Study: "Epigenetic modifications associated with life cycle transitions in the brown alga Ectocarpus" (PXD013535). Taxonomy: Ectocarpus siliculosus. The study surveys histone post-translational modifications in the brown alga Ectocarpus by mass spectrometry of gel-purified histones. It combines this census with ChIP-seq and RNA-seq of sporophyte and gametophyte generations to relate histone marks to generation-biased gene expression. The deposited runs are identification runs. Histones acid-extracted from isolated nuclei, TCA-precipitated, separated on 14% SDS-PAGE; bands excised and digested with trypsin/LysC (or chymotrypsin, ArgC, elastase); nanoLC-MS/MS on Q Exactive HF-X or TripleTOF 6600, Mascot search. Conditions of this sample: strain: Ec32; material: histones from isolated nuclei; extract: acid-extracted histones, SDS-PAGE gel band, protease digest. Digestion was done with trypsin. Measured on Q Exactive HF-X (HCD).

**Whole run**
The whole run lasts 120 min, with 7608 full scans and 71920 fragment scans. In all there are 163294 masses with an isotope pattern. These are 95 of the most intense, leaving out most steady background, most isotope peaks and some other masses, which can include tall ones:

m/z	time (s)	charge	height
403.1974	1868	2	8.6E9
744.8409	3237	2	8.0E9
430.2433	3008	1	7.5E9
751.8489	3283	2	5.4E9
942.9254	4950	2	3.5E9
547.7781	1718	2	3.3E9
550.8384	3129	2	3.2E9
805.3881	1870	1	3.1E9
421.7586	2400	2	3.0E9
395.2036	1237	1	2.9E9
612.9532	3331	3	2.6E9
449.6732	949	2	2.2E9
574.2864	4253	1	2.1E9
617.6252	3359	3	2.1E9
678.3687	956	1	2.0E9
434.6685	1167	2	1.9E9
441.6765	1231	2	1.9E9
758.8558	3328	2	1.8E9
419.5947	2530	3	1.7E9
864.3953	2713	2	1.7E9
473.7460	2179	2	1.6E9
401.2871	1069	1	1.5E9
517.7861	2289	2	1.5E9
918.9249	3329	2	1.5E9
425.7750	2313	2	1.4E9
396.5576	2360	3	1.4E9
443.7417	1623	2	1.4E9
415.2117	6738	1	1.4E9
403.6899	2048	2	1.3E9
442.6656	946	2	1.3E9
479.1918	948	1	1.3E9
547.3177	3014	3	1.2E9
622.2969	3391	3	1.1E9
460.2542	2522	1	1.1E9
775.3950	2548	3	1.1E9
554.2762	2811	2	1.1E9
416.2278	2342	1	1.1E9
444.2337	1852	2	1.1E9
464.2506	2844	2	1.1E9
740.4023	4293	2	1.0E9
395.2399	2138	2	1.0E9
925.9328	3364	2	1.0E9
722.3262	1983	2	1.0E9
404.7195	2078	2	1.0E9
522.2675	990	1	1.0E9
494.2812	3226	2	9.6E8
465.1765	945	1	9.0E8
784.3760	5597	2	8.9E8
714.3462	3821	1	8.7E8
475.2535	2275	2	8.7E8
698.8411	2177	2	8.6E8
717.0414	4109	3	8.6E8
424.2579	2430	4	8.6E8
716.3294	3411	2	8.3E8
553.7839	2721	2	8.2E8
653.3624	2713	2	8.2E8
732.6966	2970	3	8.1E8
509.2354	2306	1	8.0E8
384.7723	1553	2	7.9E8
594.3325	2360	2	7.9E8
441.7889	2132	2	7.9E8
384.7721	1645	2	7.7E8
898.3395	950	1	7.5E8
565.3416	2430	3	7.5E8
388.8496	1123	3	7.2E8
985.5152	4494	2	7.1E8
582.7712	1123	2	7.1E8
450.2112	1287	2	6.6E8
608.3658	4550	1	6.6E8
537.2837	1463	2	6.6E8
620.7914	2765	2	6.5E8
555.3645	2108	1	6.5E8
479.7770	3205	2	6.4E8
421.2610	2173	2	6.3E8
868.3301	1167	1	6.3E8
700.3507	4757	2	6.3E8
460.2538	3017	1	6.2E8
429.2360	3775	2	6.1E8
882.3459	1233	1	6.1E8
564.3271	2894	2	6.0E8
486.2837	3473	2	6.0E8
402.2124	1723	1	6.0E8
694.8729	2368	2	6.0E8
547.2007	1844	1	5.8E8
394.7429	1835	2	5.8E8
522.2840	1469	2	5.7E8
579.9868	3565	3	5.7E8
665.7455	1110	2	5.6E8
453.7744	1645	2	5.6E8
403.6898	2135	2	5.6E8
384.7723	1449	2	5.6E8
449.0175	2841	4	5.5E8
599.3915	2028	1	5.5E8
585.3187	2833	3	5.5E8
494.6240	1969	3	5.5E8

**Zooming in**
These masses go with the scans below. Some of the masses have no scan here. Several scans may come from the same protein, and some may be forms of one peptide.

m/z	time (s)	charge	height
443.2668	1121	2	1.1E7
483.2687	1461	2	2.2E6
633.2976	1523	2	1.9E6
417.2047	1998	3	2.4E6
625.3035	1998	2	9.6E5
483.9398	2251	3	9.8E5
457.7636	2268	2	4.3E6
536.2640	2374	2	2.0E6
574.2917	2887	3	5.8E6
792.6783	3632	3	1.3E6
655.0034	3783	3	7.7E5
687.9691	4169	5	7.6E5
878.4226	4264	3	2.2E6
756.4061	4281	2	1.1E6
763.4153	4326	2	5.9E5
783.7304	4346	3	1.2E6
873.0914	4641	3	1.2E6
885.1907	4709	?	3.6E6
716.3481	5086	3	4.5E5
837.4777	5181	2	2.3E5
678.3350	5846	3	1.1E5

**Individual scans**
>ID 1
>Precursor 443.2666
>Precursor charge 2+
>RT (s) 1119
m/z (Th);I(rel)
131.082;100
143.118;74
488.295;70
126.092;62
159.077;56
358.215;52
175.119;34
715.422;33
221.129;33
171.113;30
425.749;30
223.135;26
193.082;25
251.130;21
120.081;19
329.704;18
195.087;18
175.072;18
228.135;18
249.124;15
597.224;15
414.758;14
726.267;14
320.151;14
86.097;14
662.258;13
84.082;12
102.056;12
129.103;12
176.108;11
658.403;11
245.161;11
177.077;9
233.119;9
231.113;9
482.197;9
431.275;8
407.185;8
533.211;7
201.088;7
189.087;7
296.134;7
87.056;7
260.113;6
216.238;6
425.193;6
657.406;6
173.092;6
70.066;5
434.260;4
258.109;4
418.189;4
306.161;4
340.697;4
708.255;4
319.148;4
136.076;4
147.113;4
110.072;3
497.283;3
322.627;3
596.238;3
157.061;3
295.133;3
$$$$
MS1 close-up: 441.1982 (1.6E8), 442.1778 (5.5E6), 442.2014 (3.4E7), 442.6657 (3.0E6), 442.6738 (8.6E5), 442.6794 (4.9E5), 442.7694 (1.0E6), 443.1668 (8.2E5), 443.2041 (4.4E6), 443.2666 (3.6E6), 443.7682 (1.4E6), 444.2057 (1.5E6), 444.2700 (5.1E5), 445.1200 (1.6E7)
Fragment assignments: none
Potential peptides: none found

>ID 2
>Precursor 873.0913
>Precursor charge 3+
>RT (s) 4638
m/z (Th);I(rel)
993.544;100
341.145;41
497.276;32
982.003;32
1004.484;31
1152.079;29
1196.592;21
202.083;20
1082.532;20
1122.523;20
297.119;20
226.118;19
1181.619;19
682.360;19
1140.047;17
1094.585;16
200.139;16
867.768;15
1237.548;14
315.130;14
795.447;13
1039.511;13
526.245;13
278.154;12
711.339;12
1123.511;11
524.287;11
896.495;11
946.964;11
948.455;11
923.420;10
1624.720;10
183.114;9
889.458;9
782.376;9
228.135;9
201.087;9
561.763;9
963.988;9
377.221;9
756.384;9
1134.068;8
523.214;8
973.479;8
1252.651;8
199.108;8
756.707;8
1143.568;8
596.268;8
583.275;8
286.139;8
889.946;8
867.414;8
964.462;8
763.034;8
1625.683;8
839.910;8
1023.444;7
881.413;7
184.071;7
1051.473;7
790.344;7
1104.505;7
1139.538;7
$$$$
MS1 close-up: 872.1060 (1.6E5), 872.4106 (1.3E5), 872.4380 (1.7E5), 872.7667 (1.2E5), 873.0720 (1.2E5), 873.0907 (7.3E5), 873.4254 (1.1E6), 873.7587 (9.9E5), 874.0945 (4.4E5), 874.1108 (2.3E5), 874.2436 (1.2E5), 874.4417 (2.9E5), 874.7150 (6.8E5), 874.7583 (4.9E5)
Fragment assignments: y2 at 278.154; y3 at 377.221; y4 at 524.287; y6 at 682.360; y7 at 795.447; y8 at 896.495; y9 at 993.544; y9++ at 497.276; y10 at 1094.585; y11 at 1181.619; y12 at 1252.651; y18++ at 982.003; y19++ at 1039.511; y21++ at 1152.079; b2 at 201.087; b3 at 315.130; b9 at 1023.444; b10 at 1122.523; b10++ at 561.763; b11 at 1237.548; b15 at 1624.720; y18-NH3++ at 973.479; y21-NH3++ at 1143.568; b3-H2O at 297.119; b5-NH3 at 523.214; b10-H2O at 1104.505; prec-NH3+++ at 867.414; internal SN-H2O at 184.071; internal TP at 199.108; internal SN at 202.083; internal PQ at 226.118; internal STP at 286.139; internal PQD at 341.145; internal PDRVDQ at 711.339
Potential peptides: {"(ac)-ASNPQDPDRVDQASTPTLSAFVMK": 0.99}

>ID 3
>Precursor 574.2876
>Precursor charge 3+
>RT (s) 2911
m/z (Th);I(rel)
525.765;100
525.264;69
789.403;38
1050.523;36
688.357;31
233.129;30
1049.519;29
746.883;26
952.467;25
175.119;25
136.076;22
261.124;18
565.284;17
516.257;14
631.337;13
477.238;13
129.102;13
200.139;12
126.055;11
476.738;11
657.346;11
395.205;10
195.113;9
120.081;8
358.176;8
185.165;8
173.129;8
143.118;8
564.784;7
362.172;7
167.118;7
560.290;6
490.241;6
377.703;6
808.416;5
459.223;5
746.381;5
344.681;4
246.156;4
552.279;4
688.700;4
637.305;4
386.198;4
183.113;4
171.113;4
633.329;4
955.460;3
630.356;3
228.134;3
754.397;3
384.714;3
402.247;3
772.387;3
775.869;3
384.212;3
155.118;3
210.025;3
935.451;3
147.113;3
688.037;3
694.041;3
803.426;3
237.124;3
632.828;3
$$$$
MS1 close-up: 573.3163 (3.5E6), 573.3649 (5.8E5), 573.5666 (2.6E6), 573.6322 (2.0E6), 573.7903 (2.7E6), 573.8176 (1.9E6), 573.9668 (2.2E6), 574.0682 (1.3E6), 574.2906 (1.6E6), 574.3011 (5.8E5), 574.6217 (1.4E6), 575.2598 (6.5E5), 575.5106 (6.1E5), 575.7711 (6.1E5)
Fragment assignments: y1 at 175.119; y4 at 560.290; y5 at 657.346; y6 at 754.397; y6++ at 377.703; y13++ at 775.869; b2 at 171.113; y8-H2O at 952.467; y8-H2O++ at 476.738; a2 at 143.118; immonium F at 120.081; y8-H2O++ 13C at 477.238
Potential peptides: {"AVM(ox)GFKTESPPWAQR": 0.90}

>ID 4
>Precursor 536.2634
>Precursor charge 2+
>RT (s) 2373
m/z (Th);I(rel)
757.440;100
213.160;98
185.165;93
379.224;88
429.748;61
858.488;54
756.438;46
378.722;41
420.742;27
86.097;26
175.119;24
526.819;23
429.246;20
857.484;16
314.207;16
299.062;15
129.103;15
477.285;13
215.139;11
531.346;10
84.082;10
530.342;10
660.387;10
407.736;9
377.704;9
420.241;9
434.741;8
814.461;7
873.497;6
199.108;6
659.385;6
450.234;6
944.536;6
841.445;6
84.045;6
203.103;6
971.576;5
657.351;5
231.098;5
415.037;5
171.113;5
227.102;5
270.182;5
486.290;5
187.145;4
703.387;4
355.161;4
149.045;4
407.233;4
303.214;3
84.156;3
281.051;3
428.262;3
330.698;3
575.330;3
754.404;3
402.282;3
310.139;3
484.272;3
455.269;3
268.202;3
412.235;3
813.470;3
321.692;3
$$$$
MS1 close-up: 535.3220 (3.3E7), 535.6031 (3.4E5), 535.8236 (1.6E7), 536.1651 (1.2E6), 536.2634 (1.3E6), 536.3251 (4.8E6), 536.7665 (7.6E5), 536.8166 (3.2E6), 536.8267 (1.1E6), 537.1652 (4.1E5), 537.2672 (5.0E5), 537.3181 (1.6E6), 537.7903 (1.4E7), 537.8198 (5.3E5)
Against scan 3, the neutral mass is about 649.33 Da lighter. Shared peaks include scan 3's y1, y5, y6 and y6++.
Fragment assignments: y1 at 175.119; y5 at 657.351; y6 at 754.404; y6++ at 377.704; y7 at 841.445; b2 at 231.098; a2 at 203.103; immonium E-H2O at 84.045
Potential peptides: {"TESPPWAQR": 0.90}

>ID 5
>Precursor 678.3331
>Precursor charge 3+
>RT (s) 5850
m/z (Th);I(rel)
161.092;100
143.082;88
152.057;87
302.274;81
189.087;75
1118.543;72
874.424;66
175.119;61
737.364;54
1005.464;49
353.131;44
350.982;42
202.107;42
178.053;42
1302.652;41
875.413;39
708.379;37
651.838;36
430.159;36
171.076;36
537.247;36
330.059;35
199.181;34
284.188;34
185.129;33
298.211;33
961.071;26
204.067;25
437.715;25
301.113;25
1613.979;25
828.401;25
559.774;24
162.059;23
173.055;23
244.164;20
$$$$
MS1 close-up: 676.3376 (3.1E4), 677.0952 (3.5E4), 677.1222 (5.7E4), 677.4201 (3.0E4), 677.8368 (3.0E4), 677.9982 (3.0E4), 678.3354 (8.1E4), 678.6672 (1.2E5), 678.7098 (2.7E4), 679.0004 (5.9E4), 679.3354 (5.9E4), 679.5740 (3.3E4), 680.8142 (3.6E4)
Fragment assignments: y3 at 353.131; y5 at 537.247; y7 at 737.364; y8 at 874.424; y8++ at 437.715; y9 at 1005.464; y10 at 1118.543; y10++ at 559.774; y12 at 1302.652; y12++ at 651.838; y13++ at 708.379; b2 at 189.087; b2-H2O at 171.076; a2 at 161.092; internal GD at 173.055; internal LA at 185.129; internal LAI at 298.211; internal GDQ at 301.113
Potential peptides: {"STGDQELAILMHSIALCCK": 0.99}

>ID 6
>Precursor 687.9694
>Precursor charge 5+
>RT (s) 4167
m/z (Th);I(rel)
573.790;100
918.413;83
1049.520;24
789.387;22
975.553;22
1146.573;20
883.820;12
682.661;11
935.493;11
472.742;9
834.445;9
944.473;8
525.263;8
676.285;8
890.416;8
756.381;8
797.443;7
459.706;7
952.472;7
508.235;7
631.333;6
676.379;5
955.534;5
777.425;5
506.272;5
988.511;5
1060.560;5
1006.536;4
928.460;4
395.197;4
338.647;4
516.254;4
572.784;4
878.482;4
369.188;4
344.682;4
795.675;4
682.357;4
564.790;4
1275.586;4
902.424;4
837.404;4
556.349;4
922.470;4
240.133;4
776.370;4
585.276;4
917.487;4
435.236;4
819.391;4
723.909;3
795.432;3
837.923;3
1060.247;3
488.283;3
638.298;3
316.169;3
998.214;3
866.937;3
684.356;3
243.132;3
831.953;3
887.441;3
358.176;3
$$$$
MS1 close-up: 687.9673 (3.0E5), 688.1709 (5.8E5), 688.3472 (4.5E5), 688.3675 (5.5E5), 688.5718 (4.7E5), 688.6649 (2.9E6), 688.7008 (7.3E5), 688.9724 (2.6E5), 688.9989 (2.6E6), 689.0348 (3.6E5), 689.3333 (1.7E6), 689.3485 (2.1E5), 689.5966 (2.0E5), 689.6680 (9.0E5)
Fragment assignments: none
Potential peptides: unidentified

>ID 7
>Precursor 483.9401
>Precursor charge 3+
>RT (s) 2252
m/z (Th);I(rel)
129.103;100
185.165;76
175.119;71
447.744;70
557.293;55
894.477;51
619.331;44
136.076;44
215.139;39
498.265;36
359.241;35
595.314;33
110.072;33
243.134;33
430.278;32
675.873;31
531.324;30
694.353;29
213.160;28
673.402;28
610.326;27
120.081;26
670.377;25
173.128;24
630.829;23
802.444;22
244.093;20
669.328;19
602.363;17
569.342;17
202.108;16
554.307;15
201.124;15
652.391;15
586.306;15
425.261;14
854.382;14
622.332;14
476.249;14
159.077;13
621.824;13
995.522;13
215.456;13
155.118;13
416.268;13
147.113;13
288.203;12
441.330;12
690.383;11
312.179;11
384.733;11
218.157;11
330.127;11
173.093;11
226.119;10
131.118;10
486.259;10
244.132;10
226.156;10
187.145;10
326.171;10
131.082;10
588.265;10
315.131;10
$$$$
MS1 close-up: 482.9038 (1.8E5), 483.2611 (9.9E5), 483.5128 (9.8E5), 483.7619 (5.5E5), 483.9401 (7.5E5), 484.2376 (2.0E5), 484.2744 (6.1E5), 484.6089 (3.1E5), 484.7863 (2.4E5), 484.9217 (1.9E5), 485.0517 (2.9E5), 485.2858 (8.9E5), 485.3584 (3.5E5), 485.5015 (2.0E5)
Fragment assignments: y1 at 175.119; y4 at 554.307; y5 at 669.328; y7 at 894.477; y7++ at 447.744; y8 at 995.522; y8++ at 498.265; y10++ at 619.331; y11++ at 675.873; b2 at 213.160; y10-H2O++ at 610.326; a2 at 185.165; immonium H at 110.072
Potential peptides: {"VLEITPKDIHER": 0.99}

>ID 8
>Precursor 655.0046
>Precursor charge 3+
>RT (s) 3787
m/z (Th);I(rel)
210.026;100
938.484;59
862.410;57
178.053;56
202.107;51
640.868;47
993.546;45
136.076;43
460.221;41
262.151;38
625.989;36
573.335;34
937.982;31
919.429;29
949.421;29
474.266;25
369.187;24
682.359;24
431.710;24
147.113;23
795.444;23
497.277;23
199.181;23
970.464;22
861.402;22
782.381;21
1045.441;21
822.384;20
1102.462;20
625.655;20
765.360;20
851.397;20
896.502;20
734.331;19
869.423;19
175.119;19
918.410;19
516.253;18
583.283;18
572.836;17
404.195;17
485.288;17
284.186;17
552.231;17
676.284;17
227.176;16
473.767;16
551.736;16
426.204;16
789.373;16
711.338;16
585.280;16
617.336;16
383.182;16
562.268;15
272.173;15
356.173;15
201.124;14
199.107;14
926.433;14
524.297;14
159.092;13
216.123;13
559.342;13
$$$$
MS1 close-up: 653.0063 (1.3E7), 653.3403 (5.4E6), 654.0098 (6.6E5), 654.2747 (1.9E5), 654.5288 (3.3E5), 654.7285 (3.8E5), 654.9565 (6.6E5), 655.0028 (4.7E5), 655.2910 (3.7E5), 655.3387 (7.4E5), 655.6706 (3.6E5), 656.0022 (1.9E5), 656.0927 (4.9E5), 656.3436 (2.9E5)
Relative to scan 2, the neutral mass is about 654.26 Da lighter. The peaks in common include scan 2's y4, y6, y7, y8, y9 and y9++. Shifted by that mass: that scan's b9 to 369.187 (b3 here), b11 to 583.283 (b5 here), b15 to 970.464 (b9 here).
Fragment assignments: y1 at 147.113; y4 at 524.297; y6 at 682.359; y7 at 795.444; y8 at 896.502; y9 at 993.546; y9++ at 497.277; b3 at 369.187; b5 at 583.283; b6 at 711.338; b6++ at 356.173; b7 at 782.381; b8 at 869.423; b9 at 970.464; b7-NH3 at 765.360; b7-NH3++ at 383.182; b8-H2O at 851.397; b8-H2O++ at 426.204
Potential peptides: {"PDRVDQASTPTLSAFVMK": 0.99}

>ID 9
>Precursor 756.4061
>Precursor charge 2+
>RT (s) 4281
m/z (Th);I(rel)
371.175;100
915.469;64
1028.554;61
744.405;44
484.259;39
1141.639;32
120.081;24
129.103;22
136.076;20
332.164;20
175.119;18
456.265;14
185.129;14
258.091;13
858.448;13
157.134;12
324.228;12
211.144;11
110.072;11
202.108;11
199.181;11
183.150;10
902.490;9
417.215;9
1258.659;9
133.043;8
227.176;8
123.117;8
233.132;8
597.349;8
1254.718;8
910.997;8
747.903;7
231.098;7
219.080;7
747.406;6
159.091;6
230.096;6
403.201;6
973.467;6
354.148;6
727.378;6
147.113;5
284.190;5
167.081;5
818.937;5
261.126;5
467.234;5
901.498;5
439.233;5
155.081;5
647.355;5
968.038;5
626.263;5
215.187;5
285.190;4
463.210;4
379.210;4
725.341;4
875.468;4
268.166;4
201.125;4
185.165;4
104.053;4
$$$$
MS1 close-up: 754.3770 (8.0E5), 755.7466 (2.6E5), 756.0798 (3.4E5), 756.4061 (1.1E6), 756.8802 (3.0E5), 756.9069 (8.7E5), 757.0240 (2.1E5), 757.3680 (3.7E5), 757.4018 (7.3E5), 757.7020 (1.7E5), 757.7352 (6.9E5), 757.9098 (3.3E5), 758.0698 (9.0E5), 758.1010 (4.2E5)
Fragment assignments: y1 at 175.119; y5 at 647.355; y6 at 744.405; y7 at 858.448; y8 at 915.469; y9 at 1028.554; y10 at 1141.639; y11 at 1254.718; b2 at 258.091; b3 at 371.175; b4 at 484.259; b5 at 597.349; y6-NH3 at 727.378; a1 at 133.043; a2 at 230.096; a4 at 456.265; prec-H2O++ at 747.406; internal PI-CO at 183.150; internal II-CO at 199.181; internal PI at 211.144; internal II at 227.176; internal PII at 324.228; immonium F at 120.081; prec-H2O++ 13C at 747.903
Potential peptides: {"C(cam)PIIIGNPPFVER": 0.99}

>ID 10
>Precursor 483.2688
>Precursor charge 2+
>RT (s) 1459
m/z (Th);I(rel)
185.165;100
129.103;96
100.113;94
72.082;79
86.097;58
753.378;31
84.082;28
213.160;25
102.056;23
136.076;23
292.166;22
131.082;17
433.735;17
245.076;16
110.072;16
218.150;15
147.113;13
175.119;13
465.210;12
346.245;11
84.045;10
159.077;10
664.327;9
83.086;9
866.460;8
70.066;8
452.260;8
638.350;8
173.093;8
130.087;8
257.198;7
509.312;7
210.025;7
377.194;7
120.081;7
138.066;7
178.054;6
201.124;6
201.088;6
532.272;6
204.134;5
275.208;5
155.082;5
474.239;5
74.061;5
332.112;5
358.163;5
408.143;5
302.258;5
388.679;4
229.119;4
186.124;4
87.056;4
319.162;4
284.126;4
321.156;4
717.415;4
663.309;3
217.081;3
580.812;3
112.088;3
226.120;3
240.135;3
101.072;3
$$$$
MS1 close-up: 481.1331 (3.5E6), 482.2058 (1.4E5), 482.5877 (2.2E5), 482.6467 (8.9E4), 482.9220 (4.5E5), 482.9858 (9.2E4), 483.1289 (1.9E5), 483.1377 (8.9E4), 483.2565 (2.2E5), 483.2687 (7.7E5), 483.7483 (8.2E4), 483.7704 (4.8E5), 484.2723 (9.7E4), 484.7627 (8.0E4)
Fragment assignments: y2 at 218.150; y3 at 346.245; y4 at 509.312; y5 at 638.350; y6 at 753.378; y6++ at 377.194; y7 at 866.460; y7++ at 433.735; b2 at 213.160; y2-NH3 at 201.124; a2 at 185.165; internal DE-CO at 217.081; internal LD at 229.119; internal DE at 245.076; internal KK at 257.198; internal YK at 292.166; internal LDE at 358.163; internal DEY at 408.143; immonium V at 72.082; immonium E-H2O at 84.045; immonium K-NH3 at 84.082; immonium L/I at 86.097; immonium E at 102.056; immonium Y at 136.076
Potential peptides: {"VLDEYKKA": 0.99}

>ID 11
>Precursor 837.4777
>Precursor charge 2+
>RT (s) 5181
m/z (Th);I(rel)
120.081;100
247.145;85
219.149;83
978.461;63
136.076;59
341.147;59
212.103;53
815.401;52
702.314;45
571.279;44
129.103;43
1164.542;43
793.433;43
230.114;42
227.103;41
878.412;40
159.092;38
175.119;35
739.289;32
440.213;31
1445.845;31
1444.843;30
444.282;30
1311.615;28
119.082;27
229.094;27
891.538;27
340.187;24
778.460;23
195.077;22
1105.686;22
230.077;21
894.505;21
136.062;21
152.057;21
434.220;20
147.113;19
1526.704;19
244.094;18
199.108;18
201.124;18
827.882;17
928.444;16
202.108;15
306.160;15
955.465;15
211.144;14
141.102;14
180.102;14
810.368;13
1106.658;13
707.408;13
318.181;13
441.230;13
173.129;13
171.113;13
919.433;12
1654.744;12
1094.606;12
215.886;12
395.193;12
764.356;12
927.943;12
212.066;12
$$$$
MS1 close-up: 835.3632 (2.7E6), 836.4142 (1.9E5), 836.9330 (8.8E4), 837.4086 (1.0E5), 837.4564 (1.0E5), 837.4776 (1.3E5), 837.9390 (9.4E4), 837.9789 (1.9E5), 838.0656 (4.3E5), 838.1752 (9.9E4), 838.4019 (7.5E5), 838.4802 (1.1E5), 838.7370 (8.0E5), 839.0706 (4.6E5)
Fragment assignments: y1 at 147.113; y6 at 707.408; y8 at 891.538; y13 at 1444.843; b2 at 230.114; y1-H2O at 129.103; b2-H2O at 212.103; immonium F at 120.081; y13 13C at 1445.845
Potential peptides: {"TQPELTLLAVNTFVK": 0.90}
Probable second peptide in the scan: VFAPNEVTGASQFWYLMHQMR (3+, m/z 838.07): y1 at 175.119; b2 at 247.145; y2 at 306.160; b3 at 318.181; y3 at 434.220; y4 at 571.279; y5 at 702.314; y6 at 815.401; y7 at 978.461; y8 at 1164.542; y9 at 1311.615; y11 at 1526.704

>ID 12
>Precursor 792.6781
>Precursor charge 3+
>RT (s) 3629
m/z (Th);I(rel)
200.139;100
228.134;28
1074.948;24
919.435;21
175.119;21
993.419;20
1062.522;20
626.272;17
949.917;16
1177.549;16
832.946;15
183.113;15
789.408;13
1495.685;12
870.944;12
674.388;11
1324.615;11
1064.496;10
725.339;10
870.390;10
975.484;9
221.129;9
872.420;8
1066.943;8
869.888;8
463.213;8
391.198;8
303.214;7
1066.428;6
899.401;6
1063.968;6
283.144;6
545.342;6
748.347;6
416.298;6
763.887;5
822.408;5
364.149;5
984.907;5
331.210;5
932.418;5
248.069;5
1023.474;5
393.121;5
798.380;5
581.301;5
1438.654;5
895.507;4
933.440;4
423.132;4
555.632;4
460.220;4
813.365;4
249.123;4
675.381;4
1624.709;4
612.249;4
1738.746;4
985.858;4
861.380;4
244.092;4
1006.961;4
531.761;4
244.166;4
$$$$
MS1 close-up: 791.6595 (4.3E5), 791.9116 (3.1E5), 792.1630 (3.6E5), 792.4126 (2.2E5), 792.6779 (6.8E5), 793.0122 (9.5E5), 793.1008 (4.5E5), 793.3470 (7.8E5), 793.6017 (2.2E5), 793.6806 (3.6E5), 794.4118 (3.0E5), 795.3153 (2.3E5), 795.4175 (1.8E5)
Fragment assignments: y1 at 175.119; y2 at 303.214; y3 at 416.298; y4 at 545.342; y5 at 674.388; y6 at 789.408; y7 at 975.484; y8 at 1062.522; y8++ at 531.761; y9 at 1177.549; y10 at 1324.615; y11 at 1438.654; y12 at 1495.685; y12++ at 748.347; y13 at 1624.709; y14 at 1738.746; y14++ at 869.888; y15++ at 949.917; y16++ at 993.419; y17++ at 1074.948; b2 at 228.134; b3 at 391.198; y14-NH3++ at 861.380; y16-NH3++ at 984.907; y17-NH3++ at 1066.428; b4-H2O at 460.220; a2 at 200.139; internal NE at 244.092; internal SC(cam) at 248.069; y14++ 13C at 870.390
Potential peptides: {"NIYSC(cam)NEGNFDSWDEEIKR": 0.99}

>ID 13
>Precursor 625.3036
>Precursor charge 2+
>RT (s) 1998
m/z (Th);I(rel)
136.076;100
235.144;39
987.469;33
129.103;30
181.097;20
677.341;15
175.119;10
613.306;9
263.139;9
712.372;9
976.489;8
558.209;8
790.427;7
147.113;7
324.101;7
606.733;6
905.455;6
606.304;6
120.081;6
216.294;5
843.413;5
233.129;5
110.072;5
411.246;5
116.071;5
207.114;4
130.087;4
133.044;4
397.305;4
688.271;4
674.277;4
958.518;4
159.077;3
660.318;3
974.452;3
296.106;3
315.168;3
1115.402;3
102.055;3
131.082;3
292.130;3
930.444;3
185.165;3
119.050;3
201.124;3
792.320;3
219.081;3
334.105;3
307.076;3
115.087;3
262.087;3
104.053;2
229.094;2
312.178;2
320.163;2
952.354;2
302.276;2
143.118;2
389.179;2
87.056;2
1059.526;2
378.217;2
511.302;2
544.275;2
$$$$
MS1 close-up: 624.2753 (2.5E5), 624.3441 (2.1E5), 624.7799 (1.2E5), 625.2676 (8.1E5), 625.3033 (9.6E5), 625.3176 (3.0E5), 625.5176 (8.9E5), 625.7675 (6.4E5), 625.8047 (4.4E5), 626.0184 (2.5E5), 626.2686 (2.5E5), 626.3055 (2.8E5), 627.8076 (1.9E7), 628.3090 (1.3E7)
Fragment assignments: y1 at 175.119; y2 at 312.178; y3 at 411.246; y5 at 613.306; y6 at 712.372; y7 at 843.413; y8 at 930.444; y9 at 987.469; b2 at 263.139; b3 at 320.163; b4-H2O at 389.179; a2 at 235.144; internal SM at 219.081; immonium M at 104.053; immonium H at 110.072; immonium Y at 136.076
Potential peptides: {"YVGSMVSDVHR": 0.99}

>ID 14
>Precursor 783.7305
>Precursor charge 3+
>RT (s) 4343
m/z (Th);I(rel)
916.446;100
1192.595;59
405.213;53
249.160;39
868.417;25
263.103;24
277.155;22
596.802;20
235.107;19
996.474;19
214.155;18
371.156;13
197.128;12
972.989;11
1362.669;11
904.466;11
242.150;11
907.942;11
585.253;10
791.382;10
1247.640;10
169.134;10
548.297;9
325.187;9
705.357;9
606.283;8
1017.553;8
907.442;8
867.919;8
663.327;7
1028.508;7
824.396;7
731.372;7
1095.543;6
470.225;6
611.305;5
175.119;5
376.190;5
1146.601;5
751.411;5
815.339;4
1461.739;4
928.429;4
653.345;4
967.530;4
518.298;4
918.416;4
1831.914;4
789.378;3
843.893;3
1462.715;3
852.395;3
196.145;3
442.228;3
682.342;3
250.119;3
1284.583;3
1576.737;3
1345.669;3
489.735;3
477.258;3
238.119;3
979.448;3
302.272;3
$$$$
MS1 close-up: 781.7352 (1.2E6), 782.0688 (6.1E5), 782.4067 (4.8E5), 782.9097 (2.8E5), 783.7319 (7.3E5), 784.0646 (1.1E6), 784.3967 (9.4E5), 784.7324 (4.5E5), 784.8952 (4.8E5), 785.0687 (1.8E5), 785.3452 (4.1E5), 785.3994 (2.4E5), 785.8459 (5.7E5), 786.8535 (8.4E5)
Fragment assignments: y3 at 477.258; y4 at 548.297; y5 at 663.327; y6 at 791.382; y7 at 904.466; y8 at 1017.553; y9 at 1146.601; y10 at 1247.640; y11 at 1362.669; y12 at 1461.739; y12++ at 731.372; y15++ at 867.919; y16++ at 916.446; y17++ at 972.989; b2 at 277.155; b3 at 405.213; b4 at 518.298; y16-H2O++ at 907.442; y18-NH3++ at 1028.508; a2 at 249.160; internal IQ-CO at 214.155; internal IQ at 242.150; internal PSAD at 371.156; internal PSADV at 470.225; internal PSADVD at 585.253; y16-H2O++ 13C at 907.942
Potential peptides: {"YIQIPSADVDTELLQDAC(cam)R(me)K": 0.90, "YIQIPSADVDTELLQDAC(cam)RK(me)": 0.05}
The doubt is over which residue is modified.
Probable second peptide in the scan: DFIPVQYVTESNR (2+, m/z 784.39): y1 at 175.119; b2 at 263.103; b3 at 376.190; y5 at 606.283; y6 at 705.357; y7 at 868.417; y8 at 996.474; y9 at 1095.543; b10 at 1192.595

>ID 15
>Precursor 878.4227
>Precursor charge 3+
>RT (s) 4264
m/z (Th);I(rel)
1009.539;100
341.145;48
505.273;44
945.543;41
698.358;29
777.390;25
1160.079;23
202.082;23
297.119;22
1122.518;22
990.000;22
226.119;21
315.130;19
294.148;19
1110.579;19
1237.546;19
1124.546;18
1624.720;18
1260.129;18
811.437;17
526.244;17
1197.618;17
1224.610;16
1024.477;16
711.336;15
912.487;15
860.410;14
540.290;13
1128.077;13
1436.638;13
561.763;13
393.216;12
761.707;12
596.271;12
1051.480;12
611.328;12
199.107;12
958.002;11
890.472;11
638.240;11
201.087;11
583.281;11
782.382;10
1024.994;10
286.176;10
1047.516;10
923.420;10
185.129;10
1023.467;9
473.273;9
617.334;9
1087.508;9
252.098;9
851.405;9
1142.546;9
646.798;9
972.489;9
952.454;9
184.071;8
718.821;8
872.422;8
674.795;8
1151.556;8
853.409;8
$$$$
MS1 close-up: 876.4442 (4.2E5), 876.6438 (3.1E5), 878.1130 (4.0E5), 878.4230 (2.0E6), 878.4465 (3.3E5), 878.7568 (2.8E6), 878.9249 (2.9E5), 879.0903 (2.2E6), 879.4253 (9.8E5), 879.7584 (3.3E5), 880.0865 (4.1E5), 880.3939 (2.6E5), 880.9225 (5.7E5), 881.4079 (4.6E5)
Relative to scan 2, the neutral mass is about 15.99 Da heavier. Recurring here: that scan's b2, b3, b10, b10++, b11 and b15. Moved by the same mass: scan 2's y2 to 294.148, y3 to 393.216, y4 to 540.290, y6 to 698.358, y7 to 811.437.
Fragment assignments: y2 at 294.148; y3 at 393.216; y4 at 540.290; y5 at 611.328; y6 at 698.358; y7 at 811.437; y8 at 912.487; y9 at 1009.539; y9++ at 505.273; y10 at 1110.579; y11 at 1197.618; y18++ at 990.000; y19++ at 1047.516; y21++ at 1160.079; b2 at 201.087; b3 at 315.130; b10 at 1122.518; b10++ at 561.763; b11 at 1237.546; b13 at 1436.638; b13++ at 718.821; b15 at 1624.720; y9-CH4SO at 945.543; y9-CH4SO++ at 473.273; y18-CH4SO++ at 958.002; y21-CH4SO++ at 1128.077; y21-NH3++ at 1151.556; b3-H2O at 297.119; b6-NH3 at 638.240; b12-NH3++ at 674.795; prec-H2O+++ at 872.422; internal SN-H2O at 184.071; internal TP at 199.107; internal SN at 202.082; internal PQ at 226.119; internal PQD at 341.145; internal PDRVD at 583.281; internal PTLSAF at 617.334
Potential peptides: {"(ac)-ASNPQDPDRVDQASTPTLSAFVM(ox)K": 0.99}

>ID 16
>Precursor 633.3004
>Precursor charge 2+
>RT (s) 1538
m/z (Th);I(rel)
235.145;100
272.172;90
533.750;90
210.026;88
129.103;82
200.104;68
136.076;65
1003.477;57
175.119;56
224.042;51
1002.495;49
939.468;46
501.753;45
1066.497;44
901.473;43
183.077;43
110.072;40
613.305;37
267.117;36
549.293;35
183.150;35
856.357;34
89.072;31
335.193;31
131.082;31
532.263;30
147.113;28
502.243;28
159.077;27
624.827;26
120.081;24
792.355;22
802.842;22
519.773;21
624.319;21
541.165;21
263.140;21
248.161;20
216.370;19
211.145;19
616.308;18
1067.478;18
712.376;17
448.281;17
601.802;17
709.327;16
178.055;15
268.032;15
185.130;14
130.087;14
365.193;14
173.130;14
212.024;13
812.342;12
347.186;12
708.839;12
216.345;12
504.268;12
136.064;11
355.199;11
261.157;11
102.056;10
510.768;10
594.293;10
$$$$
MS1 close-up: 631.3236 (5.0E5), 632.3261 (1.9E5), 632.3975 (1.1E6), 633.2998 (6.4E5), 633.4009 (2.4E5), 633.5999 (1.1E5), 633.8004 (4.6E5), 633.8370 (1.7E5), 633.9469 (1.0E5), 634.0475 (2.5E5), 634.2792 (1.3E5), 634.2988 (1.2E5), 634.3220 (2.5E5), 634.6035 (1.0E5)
Compared with scan 13, this peptide measures about 15.99 Da heavier. Recurring here: scan 13's b2, y1, y5 and y6. Moved by the same mass: scan 13's y9 to 1003.477.
Fragment assignments: y1 at 175.119; y5 at 613.305; y6 at 712.376; y9 at 1003.477; y9++ at 502.243; b2 at 263.140; y9-CH4SO at 939.468; a2 at 235.145; immonium H at 110.072; immonium Y at 136.076
Potential peptides: {"YVGSM(ox)VSDVHR": 0.90}

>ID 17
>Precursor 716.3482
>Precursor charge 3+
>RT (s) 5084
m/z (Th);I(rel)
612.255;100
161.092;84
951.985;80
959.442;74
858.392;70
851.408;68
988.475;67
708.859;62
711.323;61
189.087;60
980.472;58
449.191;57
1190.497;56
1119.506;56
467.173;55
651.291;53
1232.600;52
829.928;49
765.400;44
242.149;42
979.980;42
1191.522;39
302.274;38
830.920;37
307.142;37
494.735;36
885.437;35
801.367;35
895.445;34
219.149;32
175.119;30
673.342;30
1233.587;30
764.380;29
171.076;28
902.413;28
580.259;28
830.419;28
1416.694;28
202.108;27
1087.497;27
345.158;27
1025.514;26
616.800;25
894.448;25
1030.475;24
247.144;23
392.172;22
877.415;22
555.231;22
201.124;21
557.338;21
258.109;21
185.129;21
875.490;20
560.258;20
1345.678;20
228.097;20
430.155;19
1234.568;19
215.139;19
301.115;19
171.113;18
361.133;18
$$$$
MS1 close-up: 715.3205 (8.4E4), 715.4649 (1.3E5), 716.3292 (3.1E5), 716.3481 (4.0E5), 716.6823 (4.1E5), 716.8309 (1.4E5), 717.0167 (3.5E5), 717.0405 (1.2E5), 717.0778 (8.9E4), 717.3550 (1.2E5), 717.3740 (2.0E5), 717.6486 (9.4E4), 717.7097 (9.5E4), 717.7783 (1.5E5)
Compared with scan 5, the neutral mass is about 114.05 Da heavier. The peaks in common include scan 5's b2. Moved by the same mass, divided by the ion's charge: that scan's y3 to 467.173, y5 to 651.291, y7 to 851.408, y8 to 988.475, y8++ to 494.735.
Fragment assignments: y2 at 307.142; y3 at 467.173; y4 at 580.259; y5 at 651.291; y6 at 764.380; y7 at 851.408; y8 at 988.475; y8++ at 494.735; y9 at 1119.506; y9++ at 560.258; y10 at 1232.600; y10++ at 616.800; y11 at 1345.678; y11++ at 673.342; y12 at 1416.694; y12++ at 708.859; y13++ at 765.400; y14++ at 829.928; y17++ at 979.980; b2 at 189.087; b4 at 361.133; y15-NH3++ at 885.437; b2-H2O at 171.076; b3-H2O at 228.097; a2 at 161.092; internal LA at 185.129; internal SI at 201.124; internal QE at 258.109; internal GDQ at 301.115; internal ALC(cam) at 345.158; internal GDQE at 430.155
Potential peptides: {"STGDQELAILMHSIALC(cam)C(cam)K": 0.99}

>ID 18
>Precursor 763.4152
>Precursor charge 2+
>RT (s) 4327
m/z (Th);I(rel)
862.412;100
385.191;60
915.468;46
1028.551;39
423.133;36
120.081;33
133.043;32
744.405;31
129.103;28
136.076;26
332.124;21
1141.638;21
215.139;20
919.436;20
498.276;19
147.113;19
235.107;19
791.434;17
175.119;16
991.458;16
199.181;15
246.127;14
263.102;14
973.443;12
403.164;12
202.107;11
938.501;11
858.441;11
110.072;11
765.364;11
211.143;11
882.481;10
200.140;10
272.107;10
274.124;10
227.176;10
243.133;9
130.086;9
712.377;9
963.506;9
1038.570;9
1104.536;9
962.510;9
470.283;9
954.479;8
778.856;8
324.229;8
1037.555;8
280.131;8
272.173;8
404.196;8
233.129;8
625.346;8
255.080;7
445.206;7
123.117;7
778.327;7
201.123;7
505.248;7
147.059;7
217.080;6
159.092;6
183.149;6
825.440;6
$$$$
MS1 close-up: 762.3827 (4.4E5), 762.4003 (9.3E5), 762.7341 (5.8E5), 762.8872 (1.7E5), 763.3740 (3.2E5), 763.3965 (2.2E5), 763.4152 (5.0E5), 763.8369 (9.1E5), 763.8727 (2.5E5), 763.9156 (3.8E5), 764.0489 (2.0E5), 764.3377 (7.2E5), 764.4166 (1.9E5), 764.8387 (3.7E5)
Relative to scan 9, this peptide measures about 14.02 Da heavier. Shared peaks include scan 9's y1, y6, y7, y8, y9 and y10. Moved by the same mass: that scan's b2 to 272.107, b3 to 385.191, b4 to 498.276.
Fragment assignments: y1 at 175.119; y6 at 744.405; y7 at 858.441; y8 at 915.468; y9 at 1028.551; y10 at 1141.638; b2 at 272.107; b3 at 385.191; b4 at 498.276; a1 at 147.059; a4 at 470.283; internal PII at 324.229; immonium F at 120.081
Potential peptides: {"C(pam)PIIIGNPPFVER": 0.70}

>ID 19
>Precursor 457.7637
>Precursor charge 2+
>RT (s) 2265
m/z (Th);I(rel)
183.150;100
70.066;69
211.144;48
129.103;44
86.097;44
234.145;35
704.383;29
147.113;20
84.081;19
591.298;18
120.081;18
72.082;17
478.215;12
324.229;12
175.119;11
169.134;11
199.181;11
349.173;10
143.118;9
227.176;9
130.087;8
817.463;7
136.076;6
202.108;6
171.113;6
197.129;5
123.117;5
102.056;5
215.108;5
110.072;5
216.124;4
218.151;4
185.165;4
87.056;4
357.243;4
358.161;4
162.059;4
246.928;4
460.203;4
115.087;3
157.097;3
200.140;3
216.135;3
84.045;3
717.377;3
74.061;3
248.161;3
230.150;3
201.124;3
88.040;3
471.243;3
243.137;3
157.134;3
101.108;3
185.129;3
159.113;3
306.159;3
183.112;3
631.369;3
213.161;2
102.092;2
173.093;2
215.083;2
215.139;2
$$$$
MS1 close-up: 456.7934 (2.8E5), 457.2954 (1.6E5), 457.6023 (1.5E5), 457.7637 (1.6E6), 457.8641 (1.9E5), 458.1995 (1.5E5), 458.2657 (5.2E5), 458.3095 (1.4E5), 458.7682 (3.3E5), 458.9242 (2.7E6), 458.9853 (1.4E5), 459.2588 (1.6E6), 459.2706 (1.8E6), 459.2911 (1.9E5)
Fragment assignments: y1 at 147.113; y2 at 234.145; y3 at 349.173; y4 at 478.215; y5 at 591.298; y6 at 704.383; y7 at 817.463; b2 at 211.144; b3 at 324.229; y1-H2O at 129.103; y1-NH3 at 130.087; y2-H2O at 216.135; y4-H2O at 460.203; a2 at 183.150; internal II-CO at 199.181; internal II at 227.176; internal IED at 358.161; internal IIED at 471.243; immonium P at 70.066; immonium E-H2O at 84.045; immonium K-NH3 at 84.081; immonium L/I at 86.097; immonium D at 88.040; immonium K at 101.108; immonium E at 102.056
Potential peptides: {"PIIIEDSK": 0.99}

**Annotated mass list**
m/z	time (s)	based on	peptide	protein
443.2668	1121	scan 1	unlabelled	-
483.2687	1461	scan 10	VLDEYKKA	Fructose-1,6-bisphosphatase, cytosolic (D7FK80)
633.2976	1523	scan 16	YVGSM(ox)VSDVHR	Fructose-1,6-bisphosphatase, cytosolic (D7FK80)
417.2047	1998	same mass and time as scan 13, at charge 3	YVGSMVSDVHR	Fructose-1,6-bisphosphatase, cytosolic (D7FK80)
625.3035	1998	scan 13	YVGSMVSDVHR	Fructose-1,6-bisphosphatase, cytosolic (D7FK80)
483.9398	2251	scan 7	VLEITPKDIHER	Fructose-1,6-bisphosphatase, cytosolic (D7FK80)
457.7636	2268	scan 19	PIIIEDSK	Fructose-1,6-bisphosphatase, cytosolic (D7FK80)
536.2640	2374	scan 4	TESPPWAQR	Fructose-1,6-bisphosphatase, cytosolic (D7FK80)
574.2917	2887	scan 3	AVM(ox)GFKTESPPWAQR	Fructose-1,6-bisphosphatase, cytosolic (D7FK80)
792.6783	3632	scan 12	NIYSC(cam)NEGNFDSWDEEIKR	Fructose-1,6-bisphosphatase, cytosolic (D7FK80)
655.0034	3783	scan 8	PDRVDQASTPTLSAFVMK	Fructose-1,6-bisphosphatase, cytosolic (D7FK80)
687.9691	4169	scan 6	unlabelled	-
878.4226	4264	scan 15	(ac)-ASNPQDPDRVDQASTPTLSAFVM(ox)K	Fructose-1,6-bisphosphatase, cytosolic (D7FK80)
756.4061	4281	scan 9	C(cam)PIIIGNPPFVER	Fructose-1,6-bisphosphatase, cytosolic (D7FK80)
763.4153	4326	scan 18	C(pam)PIIIGNPPFVER (uncertain)	Fructose-1,6-bisphosphatase, cytosolic (D7FK80), if the peptide is right
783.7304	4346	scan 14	YIQIPSADVDTELLQDAC(cam)R(me)K (site uncertain)	LSm2
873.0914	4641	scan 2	(ac)-ASNPQDPDRVDQASTPTLSAFVMK	Fructose-1,6-bisphosphatase, cytosolic (D7FK80)
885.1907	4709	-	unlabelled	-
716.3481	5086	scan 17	STGDQELAILMHSIALC(cam)C(cam)K	Fructose-1,6-bisphosphatase, cytosolic (D7FK80)
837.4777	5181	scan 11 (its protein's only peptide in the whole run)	TQPELTLLAVNTFVK	CPC13 (rests on one peptide)
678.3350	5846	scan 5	STGDQELAILMHSIALCCK	Fructose-1,6-bisphosphatase, cytosolic (D7FK80)

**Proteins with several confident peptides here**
- Scans 2, 3, 4, 5, 7, 8, 9, 10, 12, 13, 15, 16, 17 and 19: 11 peptides of Fructose-1,6-bisphosphatase, cytosolic (Esi_0142_0023, D7FK80). These scans cover residues 2-44, 104-111, 117-161 and 214-246 of its 246 residues. Scan 18 may belong here too.